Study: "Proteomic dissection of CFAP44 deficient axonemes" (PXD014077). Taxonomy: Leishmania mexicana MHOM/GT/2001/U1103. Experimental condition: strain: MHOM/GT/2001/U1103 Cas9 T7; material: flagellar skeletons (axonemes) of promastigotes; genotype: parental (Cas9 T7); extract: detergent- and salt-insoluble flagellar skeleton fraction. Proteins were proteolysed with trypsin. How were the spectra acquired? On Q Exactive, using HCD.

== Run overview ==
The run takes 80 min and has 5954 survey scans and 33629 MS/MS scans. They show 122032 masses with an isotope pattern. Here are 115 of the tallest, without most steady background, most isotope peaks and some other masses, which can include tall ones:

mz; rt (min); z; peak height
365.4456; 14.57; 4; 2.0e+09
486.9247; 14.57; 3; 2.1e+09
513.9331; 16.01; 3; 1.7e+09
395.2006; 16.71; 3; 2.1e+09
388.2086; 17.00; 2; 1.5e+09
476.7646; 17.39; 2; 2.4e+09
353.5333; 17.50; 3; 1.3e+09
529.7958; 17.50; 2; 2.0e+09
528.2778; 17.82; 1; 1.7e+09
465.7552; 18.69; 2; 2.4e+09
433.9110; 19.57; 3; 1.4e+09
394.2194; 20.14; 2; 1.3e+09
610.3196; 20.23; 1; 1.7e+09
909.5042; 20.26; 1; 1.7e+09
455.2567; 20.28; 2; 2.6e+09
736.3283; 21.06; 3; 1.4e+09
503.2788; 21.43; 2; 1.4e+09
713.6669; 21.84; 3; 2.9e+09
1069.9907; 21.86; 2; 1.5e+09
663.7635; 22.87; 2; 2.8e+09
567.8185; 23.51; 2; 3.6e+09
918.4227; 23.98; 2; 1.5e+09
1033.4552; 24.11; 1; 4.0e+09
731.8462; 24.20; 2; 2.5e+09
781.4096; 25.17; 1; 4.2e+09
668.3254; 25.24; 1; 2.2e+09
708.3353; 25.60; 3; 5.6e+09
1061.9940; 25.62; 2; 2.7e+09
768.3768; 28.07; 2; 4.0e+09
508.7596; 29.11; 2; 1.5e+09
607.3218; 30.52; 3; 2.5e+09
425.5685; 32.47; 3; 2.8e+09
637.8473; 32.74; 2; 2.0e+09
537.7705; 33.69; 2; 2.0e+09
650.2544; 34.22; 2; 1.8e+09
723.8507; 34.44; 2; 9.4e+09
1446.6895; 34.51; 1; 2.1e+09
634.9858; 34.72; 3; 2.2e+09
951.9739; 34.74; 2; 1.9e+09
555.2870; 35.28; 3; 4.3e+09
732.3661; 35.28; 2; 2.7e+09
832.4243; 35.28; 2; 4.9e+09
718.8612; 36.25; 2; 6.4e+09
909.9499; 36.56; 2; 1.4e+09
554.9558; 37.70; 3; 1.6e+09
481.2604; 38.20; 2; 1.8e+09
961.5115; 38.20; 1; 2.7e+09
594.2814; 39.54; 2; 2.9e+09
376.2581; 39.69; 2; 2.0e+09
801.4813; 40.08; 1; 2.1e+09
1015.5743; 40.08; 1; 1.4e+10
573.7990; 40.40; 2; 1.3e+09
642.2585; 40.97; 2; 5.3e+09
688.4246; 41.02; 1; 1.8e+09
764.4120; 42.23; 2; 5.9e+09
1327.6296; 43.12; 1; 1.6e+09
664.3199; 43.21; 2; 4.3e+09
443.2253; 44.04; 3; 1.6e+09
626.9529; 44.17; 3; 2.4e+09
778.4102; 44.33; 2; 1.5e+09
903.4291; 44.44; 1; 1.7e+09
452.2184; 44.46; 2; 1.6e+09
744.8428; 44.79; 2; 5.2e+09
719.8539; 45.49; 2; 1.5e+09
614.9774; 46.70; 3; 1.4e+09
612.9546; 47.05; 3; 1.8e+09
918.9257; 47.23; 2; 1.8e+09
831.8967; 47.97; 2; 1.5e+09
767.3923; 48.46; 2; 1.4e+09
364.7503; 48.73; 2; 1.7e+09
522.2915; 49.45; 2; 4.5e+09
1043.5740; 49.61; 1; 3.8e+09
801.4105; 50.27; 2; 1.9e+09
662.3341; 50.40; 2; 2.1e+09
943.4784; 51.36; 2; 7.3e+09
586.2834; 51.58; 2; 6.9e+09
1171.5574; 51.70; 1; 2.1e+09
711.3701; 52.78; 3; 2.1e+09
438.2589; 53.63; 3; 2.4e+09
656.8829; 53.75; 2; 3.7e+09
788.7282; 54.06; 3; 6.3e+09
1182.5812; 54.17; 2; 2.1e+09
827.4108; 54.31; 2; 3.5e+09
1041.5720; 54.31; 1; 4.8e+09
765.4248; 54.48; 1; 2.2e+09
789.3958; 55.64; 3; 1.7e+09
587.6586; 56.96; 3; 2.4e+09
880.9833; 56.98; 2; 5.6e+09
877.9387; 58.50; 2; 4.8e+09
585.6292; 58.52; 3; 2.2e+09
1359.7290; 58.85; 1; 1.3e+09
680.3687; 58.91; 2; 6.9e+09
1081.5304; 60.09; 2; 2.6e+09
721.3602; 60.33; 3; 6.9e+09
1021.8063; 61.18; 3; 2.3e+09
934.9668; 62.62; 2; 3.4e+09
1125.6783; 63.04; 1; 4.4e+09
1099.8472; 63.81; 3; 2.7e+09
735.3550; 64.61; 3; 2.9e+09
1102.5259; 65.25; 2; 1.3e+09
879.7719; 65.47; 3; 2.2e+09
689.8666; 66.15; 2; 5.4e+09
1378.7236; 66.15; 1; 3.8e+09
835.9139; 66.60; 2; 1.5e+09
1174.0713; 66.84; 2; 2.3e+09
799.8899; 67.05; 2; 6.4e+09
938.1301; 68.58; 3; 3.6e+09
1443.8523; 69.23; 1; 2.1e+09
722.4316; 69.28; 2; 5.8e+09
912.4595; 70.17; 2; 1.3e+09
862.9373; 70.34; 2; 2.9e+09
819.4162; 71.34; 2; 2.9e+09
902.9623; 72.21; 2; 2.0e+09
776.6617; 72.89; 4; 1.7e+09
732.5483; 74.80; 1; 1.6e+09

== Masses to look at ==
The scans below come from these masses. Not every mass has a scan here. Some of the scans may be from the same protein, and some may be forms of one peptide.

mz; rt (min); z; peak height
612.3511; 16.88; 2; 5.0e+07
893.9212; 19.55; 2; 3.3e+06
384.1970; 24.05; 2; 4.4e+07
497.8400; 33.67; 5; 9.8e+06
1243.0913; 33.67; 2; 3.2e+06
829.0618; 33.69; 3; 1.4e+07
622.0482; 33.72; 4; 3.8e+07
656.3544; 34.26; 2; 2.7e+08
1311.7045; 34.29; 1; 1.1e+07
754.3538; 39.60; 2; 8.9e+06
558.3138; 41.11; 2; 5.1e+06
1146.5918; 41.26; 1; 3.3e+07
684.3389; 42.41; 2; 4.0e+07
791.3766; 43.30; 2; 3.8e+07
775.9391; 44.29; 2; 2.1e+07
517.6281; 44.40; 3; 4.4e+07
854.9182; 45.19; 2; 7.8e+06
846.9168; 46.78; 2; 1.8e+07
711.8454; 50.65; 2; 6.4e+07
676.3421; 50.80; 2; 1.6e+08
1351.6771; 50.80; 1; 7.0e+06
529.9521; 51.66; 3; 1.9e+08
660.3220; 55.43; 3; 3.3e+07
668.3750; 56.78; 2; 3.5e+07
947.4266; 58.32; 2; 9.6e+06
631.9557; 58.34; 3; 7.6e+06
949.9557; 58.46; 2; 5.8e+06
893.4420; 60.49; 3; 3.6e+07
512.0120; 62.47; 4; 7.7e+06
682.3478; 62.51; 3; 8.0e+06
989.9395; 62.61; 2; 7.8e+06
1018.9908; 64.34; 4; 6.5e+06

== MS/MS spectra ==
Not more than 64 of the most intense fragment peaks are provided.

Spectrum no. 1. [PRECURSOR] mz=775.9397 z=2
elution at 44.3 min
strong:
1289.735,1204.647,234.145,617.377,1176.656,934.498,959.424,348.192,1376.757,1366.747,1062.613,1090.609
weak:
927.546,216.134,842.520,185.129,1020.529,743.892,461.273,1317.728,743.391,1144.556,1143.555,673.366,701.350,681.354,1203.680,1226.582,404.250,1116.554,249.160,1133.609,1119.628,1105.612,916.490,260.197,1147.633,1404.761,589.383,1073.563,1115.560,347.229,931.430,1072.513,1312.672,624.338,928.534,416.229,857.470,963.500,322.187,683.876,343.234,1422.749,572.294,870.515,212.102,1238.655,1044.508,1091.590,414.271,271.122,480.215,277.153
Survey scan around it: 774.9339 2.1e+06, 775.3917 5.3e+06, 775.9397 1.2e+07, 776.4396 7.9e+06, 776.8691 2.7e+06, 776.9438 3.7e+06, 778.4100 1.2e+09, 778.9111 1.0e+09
Labelled peaks: 185.13 b(2); 216.13 y(2)-H2O; 234.15 y(2); 249.16 internal IY-CO; 277.15 internal IY; 347.23 y(3); 348.19 b(3); 404.25 y(4); 461.27 b(4); 589.38 a(5); 617.38 b(5); 624.34 y(6); 681.35 y(7); 683.88 y(13)²⁺; 842.52 a(8); 870.52 b(8); 916.49 y(10)-H2O; 927.55 b(9); 934.50 y(10); 1062.61 a(10); 1090.61 b(10); 1119.63 a(11); 1147.63 b(11); 1176.66 a(12); 1203.68 y(12); 1204.65 b(12); 1289.74 a(13); 1317.73 b(13); 1366.75 y(13); 1404.76 b(14)
Interpretation: AIYLRPGVGYGGLSK (prob. 0.99)
From: 40S ribosomal protein S19 protein (LMXM_33_2780, E9B569)

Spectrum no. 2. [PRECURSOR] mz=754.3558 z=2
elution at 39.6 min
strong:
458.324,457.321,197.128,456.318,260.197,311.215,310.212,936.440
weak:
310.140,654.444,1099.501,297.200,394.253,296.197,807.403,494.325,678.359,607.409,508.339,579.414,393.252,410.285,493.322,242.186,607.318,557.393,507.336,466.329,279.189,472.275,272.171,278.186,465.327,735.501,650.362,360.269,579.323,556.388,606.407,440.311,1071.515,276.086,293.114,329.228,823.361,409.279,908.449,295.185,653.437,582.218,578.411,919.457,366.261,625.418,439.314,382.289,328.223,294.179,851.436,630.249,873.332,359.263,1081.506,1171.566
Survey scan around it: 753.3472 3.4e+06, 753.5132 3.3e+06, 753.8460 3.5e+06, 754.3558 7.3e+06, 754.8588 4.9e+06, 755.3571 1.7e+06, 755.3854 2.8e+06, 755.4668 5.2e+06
Labelled peaks: 293.11 y(2)-NH3; 310.14 y(2); 579.32 a(5); 607.32 b(5); 650.36 a(6); 678.36 b(6); 807.40 b(7); 908.45 a(8); 936.44 b(8); 1071.52 a(9); 1081.51 b(9)-H2O; 1099.50 b(9)
Interpretation: LLQDHAEEYVYQ (prob. 0.90)
From: RuvB-like helicase (LMXM_33_3500, E9B5D9)

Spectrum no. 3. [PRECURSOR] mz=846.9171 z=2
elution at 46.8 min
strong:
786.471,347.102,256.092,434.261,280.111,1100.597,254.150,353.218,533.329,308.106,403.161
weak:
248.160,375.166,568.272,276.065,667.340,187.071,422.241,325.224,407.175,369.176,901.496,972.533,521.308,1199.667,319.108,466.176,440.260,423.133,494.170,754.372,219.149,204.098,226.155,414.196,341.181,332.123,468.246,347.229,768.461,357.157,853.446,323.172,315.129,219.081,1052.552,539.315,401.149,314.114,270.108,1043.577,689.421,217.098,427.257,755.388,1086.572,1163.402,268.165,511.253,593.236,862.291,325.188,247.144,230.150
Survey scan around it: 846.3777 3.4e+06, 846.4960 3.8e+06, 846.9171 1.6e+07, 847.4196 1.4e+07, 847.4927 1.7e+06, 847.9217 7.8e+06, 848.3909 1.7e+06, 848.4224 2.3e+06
Labelled peaks: 187.07 b(2); 219.15 internal FV-CO; 230.15 y(2)-H2O; 247.14 internal FV; 248.16 y(2); 254.15 internal PGV; 270.11 internal DPG; 276.07 internal DC[Carbamidomethyl]; 280.11 internal C[Carbamidomethyl]F-CO; 308.11 internal C[Carbamidomethyl]F; 315.13 internal GAAD; 319.11 a(3); 347.10 b(3); 347.23 y(3); 353.22 internal PGVV; 369.18 internal DPGV; 407.18 internal C[Carbamidomethyl]FV; 423.13 internal DC[Carbamidomethyl]F; 434.26 y(4); 466.18 a(4); 494.17 b(4); 533.33 y(5); 539.32 internal PGVVSV; 593.24 b(5); 689.42 y(7); 768.46 y(8)-H2O; 786.47 y(8); 901.50 y(9); 972.53 y(10); 1043.58 y(11); 1100.60 y(12); 1199.67 y(13)
Interpretation: ADC[Carbamidomethyl]FVGAADPGVVSVTK (prob. 0.99)
From: Transaldolase (LMXM_16_0760, E9AQN5)

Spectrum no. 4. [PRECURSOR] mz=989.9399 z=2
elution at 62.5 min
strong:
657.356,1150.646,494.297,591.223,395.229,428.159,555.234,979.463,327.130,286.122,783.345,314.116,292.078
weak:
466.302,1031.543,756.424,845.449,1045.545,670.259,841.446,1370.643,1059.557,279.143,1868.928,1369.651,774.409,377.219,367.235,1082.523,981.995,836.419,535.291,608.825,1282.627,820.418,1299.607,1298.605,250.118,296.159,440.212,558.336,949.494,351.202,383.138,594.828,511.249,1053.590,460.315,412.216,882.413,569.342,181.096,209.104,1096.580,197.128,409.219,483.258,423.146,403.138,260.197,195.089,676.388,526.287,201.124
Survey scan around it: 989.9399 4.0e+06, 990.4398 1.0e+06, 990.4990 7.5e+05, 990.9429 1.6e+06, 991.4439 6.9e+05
Labelled peaks: 260.20 y(2); 292.08 b(2); 460.32 y(4); 676.39 y(6); 836.42 y(7); 949.49 y(8); 1096.58 y(9); 1282.63 y(11)
Interpretation: MC[Carbamidomethyl]NQYDAFLC[Carbamidomethyl]SESIIK (prob. 0.90)
From: Putative 60S ribosomal protein L10a (LMXM_18_0620, E9ARK0)

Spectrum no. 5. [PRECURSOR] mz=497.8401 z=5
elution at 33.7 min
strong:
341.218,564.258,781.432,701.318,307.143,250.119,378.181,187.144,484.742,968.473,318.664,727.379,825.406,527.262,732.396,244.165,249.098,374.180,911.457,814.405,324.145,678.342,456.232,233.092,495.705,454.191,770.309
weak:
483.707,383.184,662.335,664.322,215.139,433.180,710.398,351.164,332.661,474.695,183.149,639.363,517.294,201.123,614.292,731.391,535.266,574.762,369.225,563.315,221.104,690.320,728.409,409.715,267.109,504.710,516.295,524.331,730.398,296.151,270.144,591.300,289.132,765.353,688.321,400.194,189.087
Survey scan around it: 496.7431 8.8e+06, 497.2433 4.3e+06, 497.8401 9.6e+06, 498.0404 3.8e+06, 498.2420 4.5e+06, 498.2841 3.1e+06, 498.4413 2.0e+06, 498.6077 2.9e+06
Labelled peaks: 250.12 a(2); 289.13 y(2)-H2O; 307.14 y(2); 351.16 y(5)²⁺; 378.18 y(3); 456.23 y(7)²⁺; 484.74 y(8)²⁺; 535.27 y(9)²⁺; 564.26 y(4); 701.32 y(5); 765.35 internal PLHWAC[Carbamidomethyl]; 814.41 y(6); 911.46 y(7); 968.47 y(8)
Interpretation: NYGSRPEHTVTSSTGPLHWAC[Carbamidomethyl]K (prob. 0.90)
From: 40S ribosomal protein S19 protein (LMXM_33_2780, E9B569)

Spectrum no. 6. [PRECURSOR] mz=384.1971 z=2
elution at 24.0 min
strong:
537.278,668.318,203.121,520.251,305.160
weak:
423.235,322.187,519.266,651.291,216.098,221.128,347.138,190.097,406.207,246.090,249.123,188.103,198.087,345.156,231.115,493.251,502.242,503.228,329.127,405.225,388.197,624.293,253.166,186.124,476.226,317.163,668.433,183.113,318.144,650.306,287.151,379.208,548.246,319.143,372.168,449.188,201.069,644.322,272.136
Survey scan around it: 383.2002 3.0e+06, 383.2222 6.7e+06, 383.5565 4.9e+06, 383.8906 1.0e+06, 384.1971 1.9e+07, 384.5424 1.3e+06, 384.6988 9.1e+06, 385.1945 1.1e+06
Labelled peaks: 198.09 internal GAS-H2O; 203.12 a(2); 216.10 internal GAS; 231.12 b(2); 305.16 y(2)-NH3; 322.19 y(2); 347.14 internal MGAS; 519.27 y(5)-H2O; 520.25 y(5)-NH3; 537.28 y(5); 650.31 y(6)-H2O; 651.29 y(6)-NH3; 668.32 y(6)
Interpretation: VMGASFR (prob. 0.80)
From: Transaldolase (LMXM_16_0760, E9AQN5), if the peptide is right

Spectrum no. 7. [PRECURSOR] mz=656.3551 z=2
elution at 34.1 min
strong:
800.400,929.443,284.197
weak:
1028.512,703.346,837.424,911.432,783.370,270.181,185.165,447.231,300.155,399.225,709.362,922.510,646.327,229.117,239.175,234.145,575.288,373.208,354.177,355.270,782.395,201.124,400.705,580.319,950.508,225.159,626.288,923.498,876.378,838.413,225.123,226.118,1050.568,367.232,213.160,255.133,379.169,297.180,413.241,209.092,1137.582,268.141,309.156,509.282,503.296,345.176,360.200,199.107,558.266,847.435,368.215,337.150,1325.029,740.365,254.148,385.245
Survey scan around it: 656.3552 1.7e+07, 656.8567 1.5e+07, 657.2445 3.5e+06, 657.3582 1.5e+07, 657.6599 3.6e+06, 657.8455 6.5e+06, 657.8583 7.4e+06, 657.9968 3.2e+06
Labelled peaks: 185.17 internal LV-CO; 201.12 internal VE-CO; 213.16 internal LV; 226.12 internal PGA; 229.12 internal VE; 270.18 internal GLV; 284.20 b(3); 354.18 internal PGAQ; 360.20 y(3); 399.23 internal GLVE; 400.71 y(8)²⁺; 447.23 y(4); 558.27 y(5)-NH3; 575.29 y(5); 646.33 y(6); 703.35 y(7); 782.40 y(8)-H2O; 783.37 y(8)-NH3; 800.40 y(8); 911.43 y(9)-H2O; 929.44 y(9); 1028.51 y(10); 1137.58 b(12)
Interpretation: LGLVEPGAQSGQR (prob. 0.99)
From: 40S ribosomal protein S19 protein (LMXM_33_2780, E9B569)

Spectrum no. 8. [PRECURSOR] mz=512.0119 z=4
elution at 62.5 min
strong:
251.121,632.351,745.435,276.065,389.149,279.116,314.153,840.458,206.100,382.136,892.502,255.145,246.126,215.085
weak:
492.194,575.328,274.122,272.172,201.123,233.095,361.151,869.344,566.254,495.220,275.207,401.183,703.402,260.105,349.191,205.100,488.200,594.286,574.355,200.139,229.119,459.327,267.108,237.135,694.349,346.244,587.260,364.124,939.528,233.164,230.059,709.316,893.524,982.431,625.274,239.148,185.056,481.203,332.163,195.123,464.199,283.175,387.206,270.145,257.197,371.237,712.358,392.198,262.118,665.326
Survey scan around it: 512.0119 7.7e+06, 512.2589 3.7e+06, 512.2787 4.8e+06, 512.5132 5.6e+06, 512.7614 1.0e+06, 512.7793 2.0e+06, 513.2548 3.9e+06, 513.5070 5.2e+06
Labelled peaks: 205.10 a(2); 215.09 b(2)-H2O; 233.10 b(2); 257.20 y(2)-H2O; 275.21 y(2); 314.15 b(3)-H2O; 332.16 b(3); 346.24 y(3); 459.33 y(4); 464.20 a(4); 492.19 b(4); 574.36 y(5); 587.26 b(5)-H2O; 703.40 y(6); 712.36 y(12)-NH3²⁺; 840.46 y(7); 939.53 y(8)
Interpretation: MTVC[Carbamidomethyl]LLC[Carbamidomethyl]DLVHEDIAKK (prob. 0.99)
From: Putative 60S ribosomal protein L10a (LMXM_18_0620, E9ARK0)

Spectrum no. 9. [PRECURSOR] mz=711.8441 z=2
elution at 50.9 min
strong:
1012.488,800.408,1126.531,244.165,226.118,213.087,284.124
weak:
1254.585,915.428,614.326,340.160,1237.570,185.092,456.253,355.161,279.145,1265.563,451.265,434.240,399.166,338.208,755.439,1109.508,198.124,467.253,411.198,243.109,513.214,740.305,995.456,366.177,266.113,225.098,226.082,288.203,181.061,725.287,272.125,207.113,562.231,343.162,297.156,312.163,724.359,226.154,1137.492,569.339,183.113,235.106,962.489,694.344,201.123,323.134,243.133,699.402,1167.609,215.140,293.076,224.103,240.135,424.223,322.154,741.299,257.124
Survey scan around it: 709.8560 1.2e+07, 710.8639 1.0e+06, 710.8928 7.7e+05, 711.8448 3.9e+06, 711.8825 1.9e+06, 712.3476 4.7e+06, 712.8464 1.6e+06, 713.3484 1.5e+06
Labelled peaks: 185.09 internal PD-CO; 198.12 internal PQ-CO; 213.09 internal PD; 226.12 internal PQ; 243.11 internal QN; 279.15 b(3)-H2O; 288.20 y(2); 297.16 b(3); 340.16 internal PQN; 399.17 internal PDW; 411.20 b(4); 434.24 y(3)-NH3; 451.27 y(3); 513.21 internal WYY; 562.23 internal PDWY; 614.33 y(4); 725.29 internal PDWYY; 800.41 y(5); 915.43 y(6); 995.46 y(7)-NH3; 1012.49 y(7); 1109.51 y(8)-NH3; 1126.53 y(8); 1237.57 y(9)-NH3; 1254.59 y(9)
Interpretation: APQNPDWYYIR (prob. 0.99)
From: 40S ribosomal protein S19 protein (LMXM_33_2780, E9B569)

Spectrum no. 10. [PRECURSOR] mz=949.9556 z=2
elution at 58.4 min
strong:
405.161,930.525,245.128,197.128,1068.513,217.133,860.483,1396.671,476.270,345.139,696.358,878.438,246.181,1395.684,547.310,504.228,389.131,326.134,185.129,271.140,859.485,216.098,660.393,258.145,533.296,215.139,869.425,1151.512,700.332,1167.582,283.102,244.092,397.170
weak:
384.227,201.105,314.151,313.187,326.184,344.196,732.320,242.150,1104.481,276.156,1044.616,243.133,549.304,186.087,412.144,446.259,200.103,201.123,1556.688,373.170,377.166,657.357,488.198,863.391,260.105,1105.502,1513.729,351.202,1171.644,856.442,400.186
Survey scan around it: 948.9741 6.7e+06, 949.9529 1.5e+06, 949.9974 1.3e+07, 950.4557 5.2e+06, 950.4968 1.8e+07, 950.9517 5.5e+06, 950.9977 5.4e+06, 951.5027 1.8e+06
Labelled peaks: 197.13 b(2); 246.18 y(2); 326.18 b(3)-H2O; 344.20 b(3); 373.17 internal VGSE; 389.13 internal C[Carbamidomethyl]PM; 405.16 internal PFC[Carbamidomethyl]; 446.26 y(4); 488.20 internal C[Carbamidomethyl]PMV; 504.23 b(4); 533.30 y(5); 696.36 y(6); 732.32 b(6); 1068.51 y(10); 1104.48 b(10); 1167.58 y(11); 1395.68 y(13)
Interpretation: VPFC[Carbamidomethyl]PMVGSEVYSAEVK (prob. 0.99)
From: RuvB-like helicase (LMXM_33_3500, E9B5D9)

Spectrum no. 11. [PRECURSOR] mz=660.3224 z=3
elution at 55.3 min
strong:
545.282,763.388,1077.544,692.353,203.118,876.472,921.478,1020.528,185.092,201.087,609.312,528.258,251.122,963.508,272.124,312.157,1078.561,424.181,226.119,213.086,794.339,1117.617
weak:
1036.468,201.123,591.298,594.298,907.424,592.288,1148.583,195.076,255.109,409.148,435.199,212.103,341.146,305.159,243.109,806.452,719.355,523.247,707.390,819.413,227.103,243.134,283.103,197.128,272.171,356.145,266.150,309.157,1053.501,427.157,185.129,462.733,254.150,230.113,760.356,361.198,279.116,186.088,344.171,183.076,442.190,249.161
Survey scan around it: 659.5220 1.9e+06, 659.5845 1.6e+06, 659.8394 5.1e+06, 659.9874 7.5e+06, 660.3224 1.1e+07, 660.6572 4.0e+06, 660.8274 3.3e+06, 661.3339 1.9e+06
Labelled peaks: no assignments
Interpretation: unassigned
Some peaks fit a peptide that may have been co-isolated: GNAGGSLAFPSWR [z=2] - 243.11 b(3); 361.20 y(2); 545.28 y(4); 692.35 y(5); 763.39 y(6); 876.47 y(7); 963.51 y(8); 1020.53 y(9); 1077.54 y(10); 1148.58 y(11)

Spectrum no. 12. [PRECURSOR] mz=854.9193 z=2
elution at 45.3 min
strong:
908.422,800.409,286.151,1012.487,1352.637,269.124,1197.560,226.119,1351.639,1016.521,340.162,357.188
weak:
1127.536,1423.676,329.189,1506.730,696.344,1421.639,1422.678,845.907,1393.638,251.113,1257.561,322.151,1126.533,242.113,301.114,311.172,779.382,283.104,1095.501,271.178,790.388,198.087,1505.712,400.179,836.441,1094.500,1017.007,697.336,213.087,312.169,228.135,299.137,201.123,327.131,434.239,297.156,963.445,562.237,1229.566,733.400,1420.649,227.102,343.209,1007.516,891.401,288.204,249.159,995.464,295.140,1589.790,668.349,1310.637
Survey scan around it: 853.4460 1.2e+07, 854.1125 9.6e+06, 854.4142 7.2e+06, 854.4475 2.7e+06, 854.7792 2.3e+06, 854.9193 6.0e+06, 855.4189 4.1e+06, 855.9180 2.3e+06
Labelled peaks: 213.09 internal PD; 226.12 internal PQ; 269.12 b(2)-NH3; 271.18 y(2)-NH3; 286.15 b(2); 288.20 y(2); 297.16 internal APQ; 327.13 internal NPD; 329.19 a(3); 340.16 b(3)-NH3; 357.19 b(3); 434.24 y(3)-NH3; 668.35 a(6); 696.34 b(6); 800.41 y(5); 845.91 precursor-NH3²⁺; 891.40 b(8)-NH3; 908.42 b(8); 995.46 y(7)-NH3; 1012.49 y(7); 1094.50 b(9); 1095.50 b(9) M+1; 1126.53 y(8); 1127.54 y(8) M+1; 1229.57 a(10); 1257.56 b(10); 1351.64 y(10); 1352.64 y(10) M+1; 1422.68 y(11); 1423.68 y(11) M+1
Interpretation: ERAPQNPDWYYIR as its M+1 isotope (prob. 0.99)
From: 40S ribosomal protein S19 protein (LMXM_33_2780, E9B569)

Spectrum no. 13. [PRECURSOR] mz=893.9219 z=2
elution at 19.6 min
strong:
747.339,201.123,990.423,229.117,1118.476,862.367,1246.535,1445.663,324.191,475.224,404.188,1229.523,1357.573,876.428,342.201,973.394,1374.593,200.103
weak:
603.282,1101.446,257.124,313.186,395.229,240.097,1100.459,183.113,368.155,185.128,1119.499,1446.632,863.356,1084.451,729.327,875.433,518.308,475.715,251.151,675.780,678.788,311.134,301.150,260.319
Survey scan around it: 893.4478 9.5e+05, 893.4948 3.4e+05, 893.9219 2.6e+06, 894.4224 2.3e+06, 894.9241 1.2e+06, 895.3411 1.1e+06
Labelled peaks: 185.13 internal LA; 200.10 internal AQ; 201.12 a(2); 229.12 b(2); 257.12 internal QQ; 313.19 internal LAQ; 324.19 b(3)-H2O; 342.20 b(3); 395.23 b(4)-H2O; 404.19 y(4); 475.22 y(5); 603.28 y(7); 678.79 y(14)-H2O²⁺; 729.33 y(9)-H2O; 747.34 y(9); 862.37 y(10); 973.39 y(11)-NH3; 990.42 y(11); 1100.46 y(12)-H2O; 1101.45 y(12)-NH3; 1118.48 y(12); 1229.52 y(13)-NH3; 1246.54 y(13); 1357.57 y(14)-NH3; 1374.59 y(14)
Interpretation: EVLAQQQQDGSGAAGGDR (prob. 0.99)
From: YbaK/aminoacyl-tRNA synthetase-associated domain-containing protein (LMXM_03_0710, E9AJV4)

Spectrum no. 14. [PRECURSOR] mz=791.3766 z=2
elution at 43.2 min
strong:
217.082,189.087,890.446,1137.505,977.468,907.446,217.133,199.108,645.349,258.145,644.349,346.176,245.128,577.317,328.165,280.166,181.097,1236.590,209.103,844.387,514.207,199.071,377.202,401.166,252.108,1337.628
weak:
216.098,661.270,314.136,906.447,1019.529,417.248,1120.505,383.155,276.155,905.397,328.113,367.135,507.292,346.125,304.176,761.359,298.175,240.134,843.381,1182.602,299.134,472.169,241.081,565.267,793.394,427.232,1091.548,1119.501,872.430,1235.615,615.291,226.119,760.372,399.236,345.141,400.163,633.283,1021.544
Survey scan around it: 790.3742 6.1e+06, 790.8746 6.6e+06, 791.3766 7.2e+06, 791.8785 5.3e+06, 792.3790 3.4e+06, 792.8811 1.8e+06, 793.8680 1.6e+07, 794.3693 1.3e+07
Labelled peaks: 217.13 a(2); 245.13 b(2); 258.15 y(2)-H2O; 276.16 y(2); 280.17 internal PTV-H2O; 298.18 internal PTV; 314.14 internal PSE; 328.17 b(3)-H2O; 346.18 b(3); 377.20 y(3); 401.17 internal SPSE; 427.23 b(4)-H2O; 577.32 y(5); 793.39 y(7); 872.43 y(8)-H2O; 890.45 y(8); 977.47 y(9); 1119.50 y(10)-H2O; 1137.51 y(10); 1236.59 y(11); 1337.63 y(12)
Interpretation: FPTVC[Carbamidomethyl]SPSESLTEK (prob. 0.99)
From: Putative 60S ribosomal protein L10a (LMXM_18_0620, E9ARK0)
Probable second peptide in the scan: SEESGAIFDHNFVK [z=2] - 217.08 b(2); 346.13 b(3); 507.29 y(4); 644.35 y(5); 906.45 y(7); 1019.53 y(8)

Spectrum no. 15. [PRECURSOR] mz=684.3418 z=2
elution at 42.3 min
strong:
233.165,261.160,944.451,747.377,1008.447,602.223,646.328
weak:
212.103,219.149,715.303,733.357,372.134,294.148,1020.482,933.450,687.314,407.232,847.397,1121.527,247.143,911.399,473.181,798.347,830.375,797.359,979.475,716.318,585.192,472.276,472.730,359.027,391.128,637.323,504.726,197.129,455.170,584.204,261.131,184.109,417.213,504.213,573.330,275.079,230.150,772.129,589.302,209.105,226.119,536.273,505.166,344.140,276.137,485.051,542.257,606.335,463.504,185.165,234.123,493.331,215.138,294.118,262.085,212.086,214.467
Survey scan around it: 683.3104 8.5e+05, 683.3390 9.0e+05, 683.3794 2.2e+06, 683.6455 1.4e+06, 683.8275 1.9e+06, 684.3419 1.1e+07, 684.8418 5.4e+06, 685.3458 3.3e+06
Labelled peaks: 184.11 internal PN-CO; 197.13 internal VP; 212.10 internal PN; 230.15 y(2)-CH4SO; 233.17 a(2); 261.16 b(2); 262.09 internal C[Carbamidomethyl]T; 275.08 internal NC[Carbamidomethyl]; 276.14 y(2)-H2O; 294.15 y(2); 372.13 internal PNC[Carbamidomethyl]; 391.13 internal C[Carbamidomethyl]TE; 407.23 y(3); 472.28 y(4)-CH4SO; 472.73 y(8)-CH4SO²⁺; 473.18 internal PNC[Carbamidomethyl]T; 504.21 internal C[Carbamidomethyl]TEI; 504.73 y(8)²⁺; 505.17 internal NC[Carbamidomethyl]TE; 536.27 y(4); 602.22 internal PNC[Carbamidomethyl]TE; 637.32 y(5); 715.30 internal PNC[Carbamidomethyl]TEI; 733.36 y(6)-CH4SO; 797.36 y(6); 847.40 y(7)-CH4SO; 911.40 y(7); 944.45 y(8)-CH4SO; 1008.45 y(8)
Interpretation: IFVPNC[Carbamidomethyl]TEIM[Oxidation]K (prob. 0.99)
From: 40S ribosomal protein S19 protein (LMXM_33_2780, E9B569)
Probable second peptide in the scan: VFTSWTGGGAAASR [z=2] - 247.14 b(2); 589.30 y(7); 646.33 y(8); 747.38 y(9); 933.45 y(10); 1020.48 y(11); 1121.53 y(12)

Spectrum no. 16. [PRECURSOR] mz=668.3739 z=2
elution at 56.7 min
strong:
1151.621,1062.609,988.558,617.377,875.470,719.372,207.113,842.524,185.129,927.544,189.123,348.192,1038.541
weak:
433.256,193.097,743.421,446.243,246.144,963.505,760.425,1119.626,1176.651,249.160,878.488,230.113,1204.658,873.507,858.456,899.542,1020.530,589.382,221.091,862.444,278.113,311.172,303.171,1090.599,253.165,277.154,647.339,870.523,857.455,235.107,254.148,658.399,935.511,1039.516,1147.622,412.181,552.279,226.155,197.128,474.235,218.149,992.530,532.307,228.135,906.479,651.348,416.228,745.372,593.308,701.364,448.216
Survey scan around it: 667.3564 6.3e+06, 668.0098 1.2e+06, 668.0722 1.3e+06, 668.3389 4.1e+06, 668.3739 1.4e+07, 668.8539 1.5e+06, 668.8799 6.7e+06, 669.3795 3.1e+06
Compared with scan 1, this peptide measures about 215.13 Da lighter. Recurring here: scan 1's b(2), b(3), b(5), b(8), b(9), b(10), b(11) and b(12). Moved by the same mass: that scan's y(4) to 189.12 (y(2) here), y(10) to 719.37 (y(8) here), y(12) to 988.56 (y(10) here), y(13) to 1151.62 (y(11) here).
Labelled peaks: 185.13 b(2); 189.12 y(2); 193.10 internal GY-CO; 221.09 internal GY; 228.14 y(3)-H2O; 246.14 y(3); 249.16 internal IY-CO; 254.15 internal PGV; 277.15 internal IY; 278.11 internal GYG; 311.17 internal PGVG; 348.19 b(3); 433.26 internal YLR; 474.24 internal PGVGY; 589.38 a(5); 617.38 b(5); 719.37 y(8); 842.52 a(8); 858.46 y(9)-NH3; 870.52 b(8); 875.47 y(9); 899.54 a(9); 927.54 b(9); 988.56 y(10); 1062.61 a(10); 1090.60 b(10); 1119.63 a(11); 1147.62 b(11); 1151.62 y(11); 1176.65 a(12); 1204.66 b(12)
Interpretation: AIYLRPGVGYGGL (prob. 0.99)
From: 40S ribosomal protein S19 protein (LMXM_33_2780, E9B569)

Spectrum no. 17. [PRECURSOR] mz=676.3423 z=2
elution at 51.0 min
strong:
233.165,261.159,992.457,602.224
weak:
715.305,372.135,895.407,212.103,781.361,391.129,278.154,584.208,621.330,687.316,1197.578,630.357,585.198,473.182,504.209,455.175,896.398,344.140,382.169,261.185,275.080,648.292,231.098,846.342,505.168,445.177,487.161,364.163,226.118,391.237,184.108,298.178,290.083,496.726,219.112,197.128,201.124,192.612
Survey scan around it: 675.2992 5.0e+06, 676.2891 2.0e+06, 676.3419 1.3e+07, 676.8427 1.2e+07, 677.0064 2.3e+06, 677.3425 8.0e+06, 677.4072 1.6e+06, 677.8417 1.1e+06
Relative to scan 15, the neutral mass is about 16.00 Da lighter. Shared peaks include that scan's b(2). Shifted by that mass: scan 15's y(2) to 278.15, y(3) to 391.24, y(5) to 621.33, y(6) to 781.36, y(7) to 895.41.
Labelled peaks: 184.11 internal PN-CO; 197.13 internal VP; 212.10 internal PN; 231.10 internal TE; 233.17 a(2); 261.16 b(2); 275.08 internal NC[Carbamidomethyl]; 278.15 y(2); 372.14 internal PNC[Carbamidomethyl]; 391.13 internal C[Carbamidomethyl]TE; 391.24 y(3); 473.18 internal PNC[Carbamidomethyl]T; 496.73 y(8)²⁺; 505.17 internal NC[Carbamidomethyl]TE; 602.22 internal PNC[Carbamidomethyl]TE; 621.33 y(5); 715.31 internal PNC[Carbamidomethyl]TEI; 781.36 y(6); 895.41 y(7); 992.46 y(8)
Interpretation: IFVPNC[Carbamidomethyl]TEIMK (prob. 0.99)
From: 40S ribosomal protein S19 protein (LMXM_33_2780, E9B569)

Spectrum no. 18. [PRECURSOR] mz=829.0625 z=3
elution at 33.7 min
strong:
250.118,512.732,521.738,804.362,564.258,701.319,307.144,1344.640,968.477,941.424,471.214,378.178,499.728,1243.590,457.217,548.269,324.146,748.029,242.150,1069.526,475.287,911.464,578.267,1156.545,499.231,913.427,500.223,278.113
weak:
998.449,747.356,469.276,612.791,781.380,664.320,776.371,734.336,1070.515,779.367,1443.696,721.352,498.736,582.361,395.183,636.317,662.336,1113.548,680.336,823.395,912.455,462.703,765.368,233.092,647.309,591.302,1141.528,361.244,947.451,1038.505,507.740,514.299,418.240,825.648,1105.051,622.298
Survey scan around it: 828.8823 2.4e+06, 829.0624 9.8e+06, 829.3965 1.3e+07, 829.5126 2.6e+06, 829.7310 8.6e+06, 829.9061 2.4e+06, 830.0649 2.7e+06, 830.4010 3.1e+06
The same neutral mass as scan 5, in a different charge state and at about the same time. The peaks in common include that scan's y(2), y(3), y(4), y(5), y(7) and y(8).
Labelled peaks: 250.12 a(2); 278.11 b(2); 307.14 y(2); 324.15 internal HW; 378.18 y(3); 395.18 internal HWA; 462.70 b(8)-NH3²⁺; 471.21 b(8)²⁺; 512.73 b(9)-H2O²⁺; 521.74 b(9)²⁺; 564.26 y(4); 578.27 b(5); 612.79 b(11)-H2O²⁺; 622.30 y(11)²⁺; 701.32 y(5); 776.37 a(7); 804.36 b(7); 823.40 precursor-NH3³⁺; 911.46 y(7); 913.43 a(8); 941.42 b(8); 968.48 y(8); 1069.53 y(9); 1113.55 a(10); 1141.53 b(10); 1156.55 y(10); 1243.59 y(11); 1344.64 y(12); 1443.70 y(13)
Interpretation: NYGSRPEHTVTSSTGPLHWAC[Carbamidomethyl]K (prob. 0.99)
From: 40S ribosomal protein S19 protein (LMXM_33_2780, E9B569)

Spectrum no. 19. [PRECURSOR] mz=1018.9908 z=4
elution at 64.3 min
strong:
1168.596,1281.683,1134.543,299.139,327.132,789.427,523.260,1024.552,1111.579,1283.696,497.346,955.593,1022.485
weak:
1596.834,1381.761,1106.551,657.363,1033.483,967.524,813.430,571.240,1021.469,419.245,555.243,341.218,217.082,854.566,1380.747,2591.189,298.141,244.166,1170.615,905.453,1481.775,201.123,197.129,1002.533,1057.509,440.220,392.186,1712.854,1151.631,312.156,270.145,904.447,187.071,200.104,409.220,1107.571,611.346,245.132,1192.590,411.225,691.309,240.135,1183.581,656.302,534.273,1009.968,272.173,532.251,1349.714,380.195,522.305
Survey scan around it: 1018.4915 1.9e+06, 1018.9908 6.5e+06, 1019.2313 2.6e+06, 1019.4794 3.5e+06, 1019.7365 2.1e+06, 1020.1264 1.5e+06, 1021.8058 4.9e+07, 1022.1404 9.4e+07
Labelled peaks: no assignments
Interpretation: no reliable match

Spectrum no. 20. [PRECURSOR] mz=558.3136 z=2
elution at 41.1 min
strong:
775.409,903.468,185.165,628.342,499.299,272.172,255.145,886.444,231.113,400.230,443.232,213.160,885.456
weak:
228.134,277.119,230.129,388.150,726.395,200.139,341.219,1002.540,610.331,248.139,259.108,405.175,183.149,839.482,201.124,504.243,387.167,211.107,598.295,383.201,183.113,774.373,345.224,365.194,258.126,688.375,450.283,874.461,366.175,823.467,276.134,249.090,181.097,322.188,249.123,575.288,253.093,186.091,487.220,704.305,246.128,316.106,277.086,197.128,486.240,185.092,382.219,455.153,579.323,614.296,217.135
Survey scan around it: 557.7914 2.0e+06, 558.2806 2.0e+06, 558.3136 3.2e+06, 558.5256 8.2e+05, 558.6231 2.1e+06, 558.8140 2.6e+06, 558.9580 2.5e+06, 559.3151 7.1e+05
Labelled peaks: 185.17 a(2); 200.14 internal VQ-CO; 213.16 b(2); 228.13 internal VQ; 248.14 internal QF-CO; 249.12 internal FE-CO; 255.15 y(2)-NH3; 259.11 internal FE-H2O; 272.17 y(2); 276.13 internal QF; 277.12 internal FE; 341.22 b(3); 382.22 y(3)-H2O; 383.20 y(3)-NH3; 387.17 internal QFE-H2O; 400.23 y(3); 405.18 internal QFE; 443.23 y(7)-H2O²⁺; 499.30 y(4); 504.24 internal VQFE; 610.33 y(5)-H2O; 628.34 y(5); 775.41 y(6); 885.46 y(7)-H2O; 886.44 y(7)-NH3; 903.47 y(7); 1002.54 y(8)
Interpretation: IVQFEVQPR (prob. 0.99)
From: Transmembrane 9 superfamily member (LMXM_29_0360, E9B0G0)

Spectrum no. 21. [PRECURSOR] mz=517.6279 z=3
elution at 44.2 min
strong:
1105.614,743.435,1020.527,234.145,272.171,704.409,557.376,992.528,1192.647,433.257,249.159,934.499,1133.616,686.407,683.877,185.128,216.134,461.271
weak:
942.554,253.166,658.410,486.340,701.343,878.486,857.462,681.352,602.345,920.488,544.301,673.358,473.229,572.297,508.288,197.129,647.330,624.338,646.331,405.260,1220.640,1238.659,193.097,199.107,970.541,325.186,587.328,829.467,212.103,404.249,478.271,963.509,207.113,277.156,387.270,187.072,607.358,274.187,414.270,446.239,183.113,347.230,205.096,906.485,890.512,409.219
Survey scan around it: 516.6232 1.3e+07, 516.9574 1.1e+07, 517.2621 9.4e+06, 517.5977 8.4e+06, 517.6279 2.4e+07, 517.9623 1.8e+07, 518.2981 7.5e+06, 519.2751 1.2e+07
The same neutral mass as scan 1, at another charge and at about the same time. Recurring here: that scan's b(4), y(2), y(3), y(4), y(6), y(7), y(10) and y(13)²⁺.
Labelled peaks: 185.13 b(2); 216.13 y(2)-H2O; 234.15 y(2); 347.23 y(3); 404.25 y(4); 433.26 internal YLR; 461.27 b(4); 602.35 y(12)²⁺; 624.34 y(6); 681.35 y(7); 683.88 y(13)²⁺; 934.50 y(10)
Interpretation: AIYLRPGVGYGGLSK (prob. 0.99)
From: 40S ribosomal protein S19 protein (LMXM_33_2780, E9B569)
Probable second peptide in the scan: GSFGEAVLVR [z=2] - 274.19 y(2); 387.27 y(3); 486.34 y(4); 557.38 y(5); 890.51 y(8)

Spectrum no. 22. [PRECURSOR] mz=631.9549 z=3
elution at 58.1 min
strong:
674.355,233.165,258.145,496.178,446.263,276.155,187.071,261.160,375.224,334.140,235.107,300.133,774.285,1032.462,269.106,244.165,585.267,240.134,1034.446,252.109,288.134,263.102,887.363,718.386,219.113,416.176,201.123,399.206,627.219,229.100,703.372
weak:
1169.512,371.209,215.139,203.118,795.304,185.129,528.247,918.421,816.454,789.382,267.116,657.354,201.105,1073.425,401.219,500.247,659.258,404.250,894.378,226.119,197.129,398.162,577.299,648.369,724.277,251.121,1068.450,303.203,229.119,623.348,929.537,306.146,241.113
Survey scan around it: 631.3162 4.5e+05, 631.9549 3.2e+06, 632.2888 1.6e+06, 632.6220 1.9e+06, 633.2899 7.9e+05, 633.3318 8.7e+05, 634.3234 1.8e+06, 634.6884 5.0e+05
Labelled peaks: 187.07 b(2); 258.15 y(2)-H2O; 276.16 y(2); 306.15 a(3); 334.14 b(3); 375.22 y(3); 399.21 internal PMAV; 416.18 internal FMH; 446.26 y(4); 496.18 internal HNED; 528.25 internal PMAVE; 577.30 y(5); 585.27 y(10)²⁺; 674.36 y(6); 789.38 y(7); 918.42 y(8); 1032.46 y(9)
Interpretation: ADFLFMHNEDPMAVEK (prob. 0.99)
From: Transaldolase (LMXM_16_0760, E9AQN5)

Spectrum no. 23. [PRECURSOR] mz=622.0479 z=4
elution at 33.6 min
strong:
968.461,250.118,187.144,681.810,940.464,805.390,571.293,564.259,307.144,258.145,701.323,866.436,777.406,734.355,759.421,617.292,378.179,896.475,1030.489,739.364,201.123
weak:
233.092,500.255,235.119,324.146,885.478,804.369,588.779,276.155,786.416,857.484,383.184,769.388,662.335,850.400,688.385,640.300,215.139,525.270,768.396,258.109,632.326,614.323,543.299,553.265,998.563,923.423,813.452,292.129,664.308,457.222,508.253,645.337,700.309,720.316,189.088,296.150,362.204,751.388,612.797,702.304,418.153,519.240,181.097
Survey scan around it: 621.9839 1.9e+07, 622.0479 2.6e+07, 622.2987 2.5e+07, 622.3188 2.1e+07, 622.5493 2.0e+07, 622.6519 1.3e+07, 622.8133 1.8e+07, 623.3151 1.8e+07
The same neutral mass as scan 5, in a different charge state and at about the same time. The peaks in common include scan 5's y(2), y(3), y(4), y(5) and y(8).
Labelled peaks: 250.12 a(2); 307.14 y(2); 378.18 y(3); 418.15 internal WAC[Carbamidomethyl]; 564.26 y(4); 612.80 b(11)-H2O²⁺; 664.31 y(12)-NH3²⁺; 700.31 b(13)-NH3²⁺; 701.32 y(5); 804.37 b(7); 923.42 b(8)-H2O; 968.46 y(8)
Interpretation: NYGSRPEHTVTSSTGPLHWAC[Carbamidomethyl]K (prob. 0.90)
From: 40S ribosomal protein S19 protein (LMXM_33_2780, E9B569)

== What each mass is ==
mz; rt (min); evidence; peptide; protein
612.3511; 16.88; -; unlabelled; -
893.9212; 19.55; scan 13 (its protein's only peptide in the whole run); EVLAQQQQDGSGAAGGDR; YbaK/aminoacyl-tRNA synthetase-associated domain-containing protein (E9AJV4) (rests on one peptide)
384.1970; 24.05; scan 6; VMGASFR (uncertain); Transaldolase (E9AQN5), if the peptide is right
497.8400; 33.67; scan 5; NYGSRPEHTVTSSTGPLHWAC[Carbamidomethyl]K; 40S ribosomal protein S19 protein (E9B569)
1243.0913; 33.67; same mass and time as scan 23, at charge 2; NYGSRPEHTVTSSTGPLHWAC[Carbamidomethyl]K; 40S ribosomal protein S19 protein (E9B569)
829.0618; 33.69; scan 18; NYGSRPEHTVTSSTGPLHWAC[Carbamidomethyl]K; 40S ribosomal protein S19 protein (E9B569)
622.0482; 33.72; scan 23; NYGSRPEHTVTSSTGPLHWAC[Carbamidomethyl]K; 40S ribosomal protein S19 protein (E9B569)
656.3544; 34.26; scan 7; LGLVEPGAQSGQR; 40S ribosomal protein S19 protein (E9B569)
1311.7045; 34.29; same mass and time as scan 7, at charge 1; LGLVEPGAQSGQR; 40S ribosomal protein S19 protein (E9B569)
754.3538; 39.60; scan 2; LLQDHAEEYVYQ; RuvB-like helicase (E9B5D9)
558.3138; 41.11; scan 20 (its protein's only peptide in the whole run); IVQFEVQPR; Transmembrane 9 superfamily member (E9B0G0) (rests on one peptide)
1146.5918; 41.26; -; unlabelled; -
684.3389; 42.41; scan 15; IFVPNC[Carbamidomethyl]TEIM[Oxidation]K; 40S ribosomal protein S19 protein (E9B569)
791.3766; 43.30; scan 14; FPTVC[Carbamidomethyl]SPSESLTEK; Putative 60S ribosomal protein L10a (E9ARK0)
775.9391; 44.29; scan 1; AIYLRPGVGYGGLSK; 40S ribosomal protein S19 protein (E9B569)
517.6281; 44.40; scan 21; AIYLRPGVGYGGLSK; 40S ribosomal protein S19 protein (E9B569)
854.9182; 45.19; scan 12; ERAPQNPDWYYIR as its M+1 isotope; 40S ribosomal protein S19 protein (E9B569)
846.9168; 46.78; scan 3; ADC[Carbamidomethyl]FVGAADPGVVSVTK; Transaldolase (E9AQN5)
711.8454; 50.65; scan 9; APQNPDWYYIR; 40S ribosomal protein S19 protein (E9B569)
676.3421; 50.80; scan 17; IFVPNC[Carbamidomethyl]TEIMK; 40S ribosomal protein S19 protein (E9B569)
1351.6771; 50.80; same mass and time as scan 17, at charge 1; IFVPNC[Carbamidomethyl]TEIMK; 40S ribosomal protein S19 protein (E9B569)
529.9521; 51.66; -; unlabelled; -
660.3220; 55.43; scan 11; unlabelled; -
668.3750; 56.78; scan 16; AIYLRPGVGYGGL; 40S ribosomal protein S19 protein (E9B569)
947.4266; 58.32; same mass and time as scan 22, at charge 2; ADFLFMHNEDPMAVEK; Transaldolase (E9AQN5)
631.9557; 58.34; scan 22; ADFLFMHNEDPMAVEK; Transaldolase (E9AQN5)
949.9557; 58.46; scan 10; VPFC[Carbamidomethyl]PMVGSEVYSAEVK; RuvB-like helicase (E9B5D9)
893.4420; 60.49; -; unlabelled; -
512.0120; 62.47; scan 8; MTVC[Carbamidomethyl]LLC[Carbamidomethyl]DLVHEDIAKK; Putative 60S ribosomal protein L10a (E9ARK0)
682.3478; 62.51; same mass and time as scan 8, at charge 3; MTVC[Carbamidomethyl]LLC[Carbamidomethyl]DLVHEDIAKK; Putative 60S ribosomal protein L10a (E9ARK0)
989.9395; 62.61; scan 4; MC[Carbamidomethyl]NQYDAFLC[Carbamidomethyl]SESIIK; Putative 60S ribosomal protein L10a (E9ARK0)
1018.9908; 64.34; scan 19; unlabelled; -

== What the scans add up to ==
- Scans 1, 5, 7, 9, 12, 15, 16, 17, 18, 21 and 23: 7 peptides of 40S ribosomal protein S19 protein (LMXM_33_2780, E9B569). These scans cover residues 54-64, 70-82, 89-103, 110-131 and 136-148 of its 173 residues.
- Scans 2 and 10: 2 peptides of RuvB-like helicase (LMXM_33_3500, E9B5D9). These scans cover residues 94-110 and 448-459 of its 459 residues.
- Scans 3 and 22: 2 peptides of Transaldolase (LMXM_16_0760, E9AQN5). These scans cover residues 204-220 and 292-307 of its 330 residues. Scan 6 may belong here too.
- Scans 4, 8 and 14: 3 peptides of Putative 60S ribosomal protein L10a (LMXM_18_0620, E9ARK0). These scans cover residues 60-76, 100-115 and 131-144 of its 214 residues.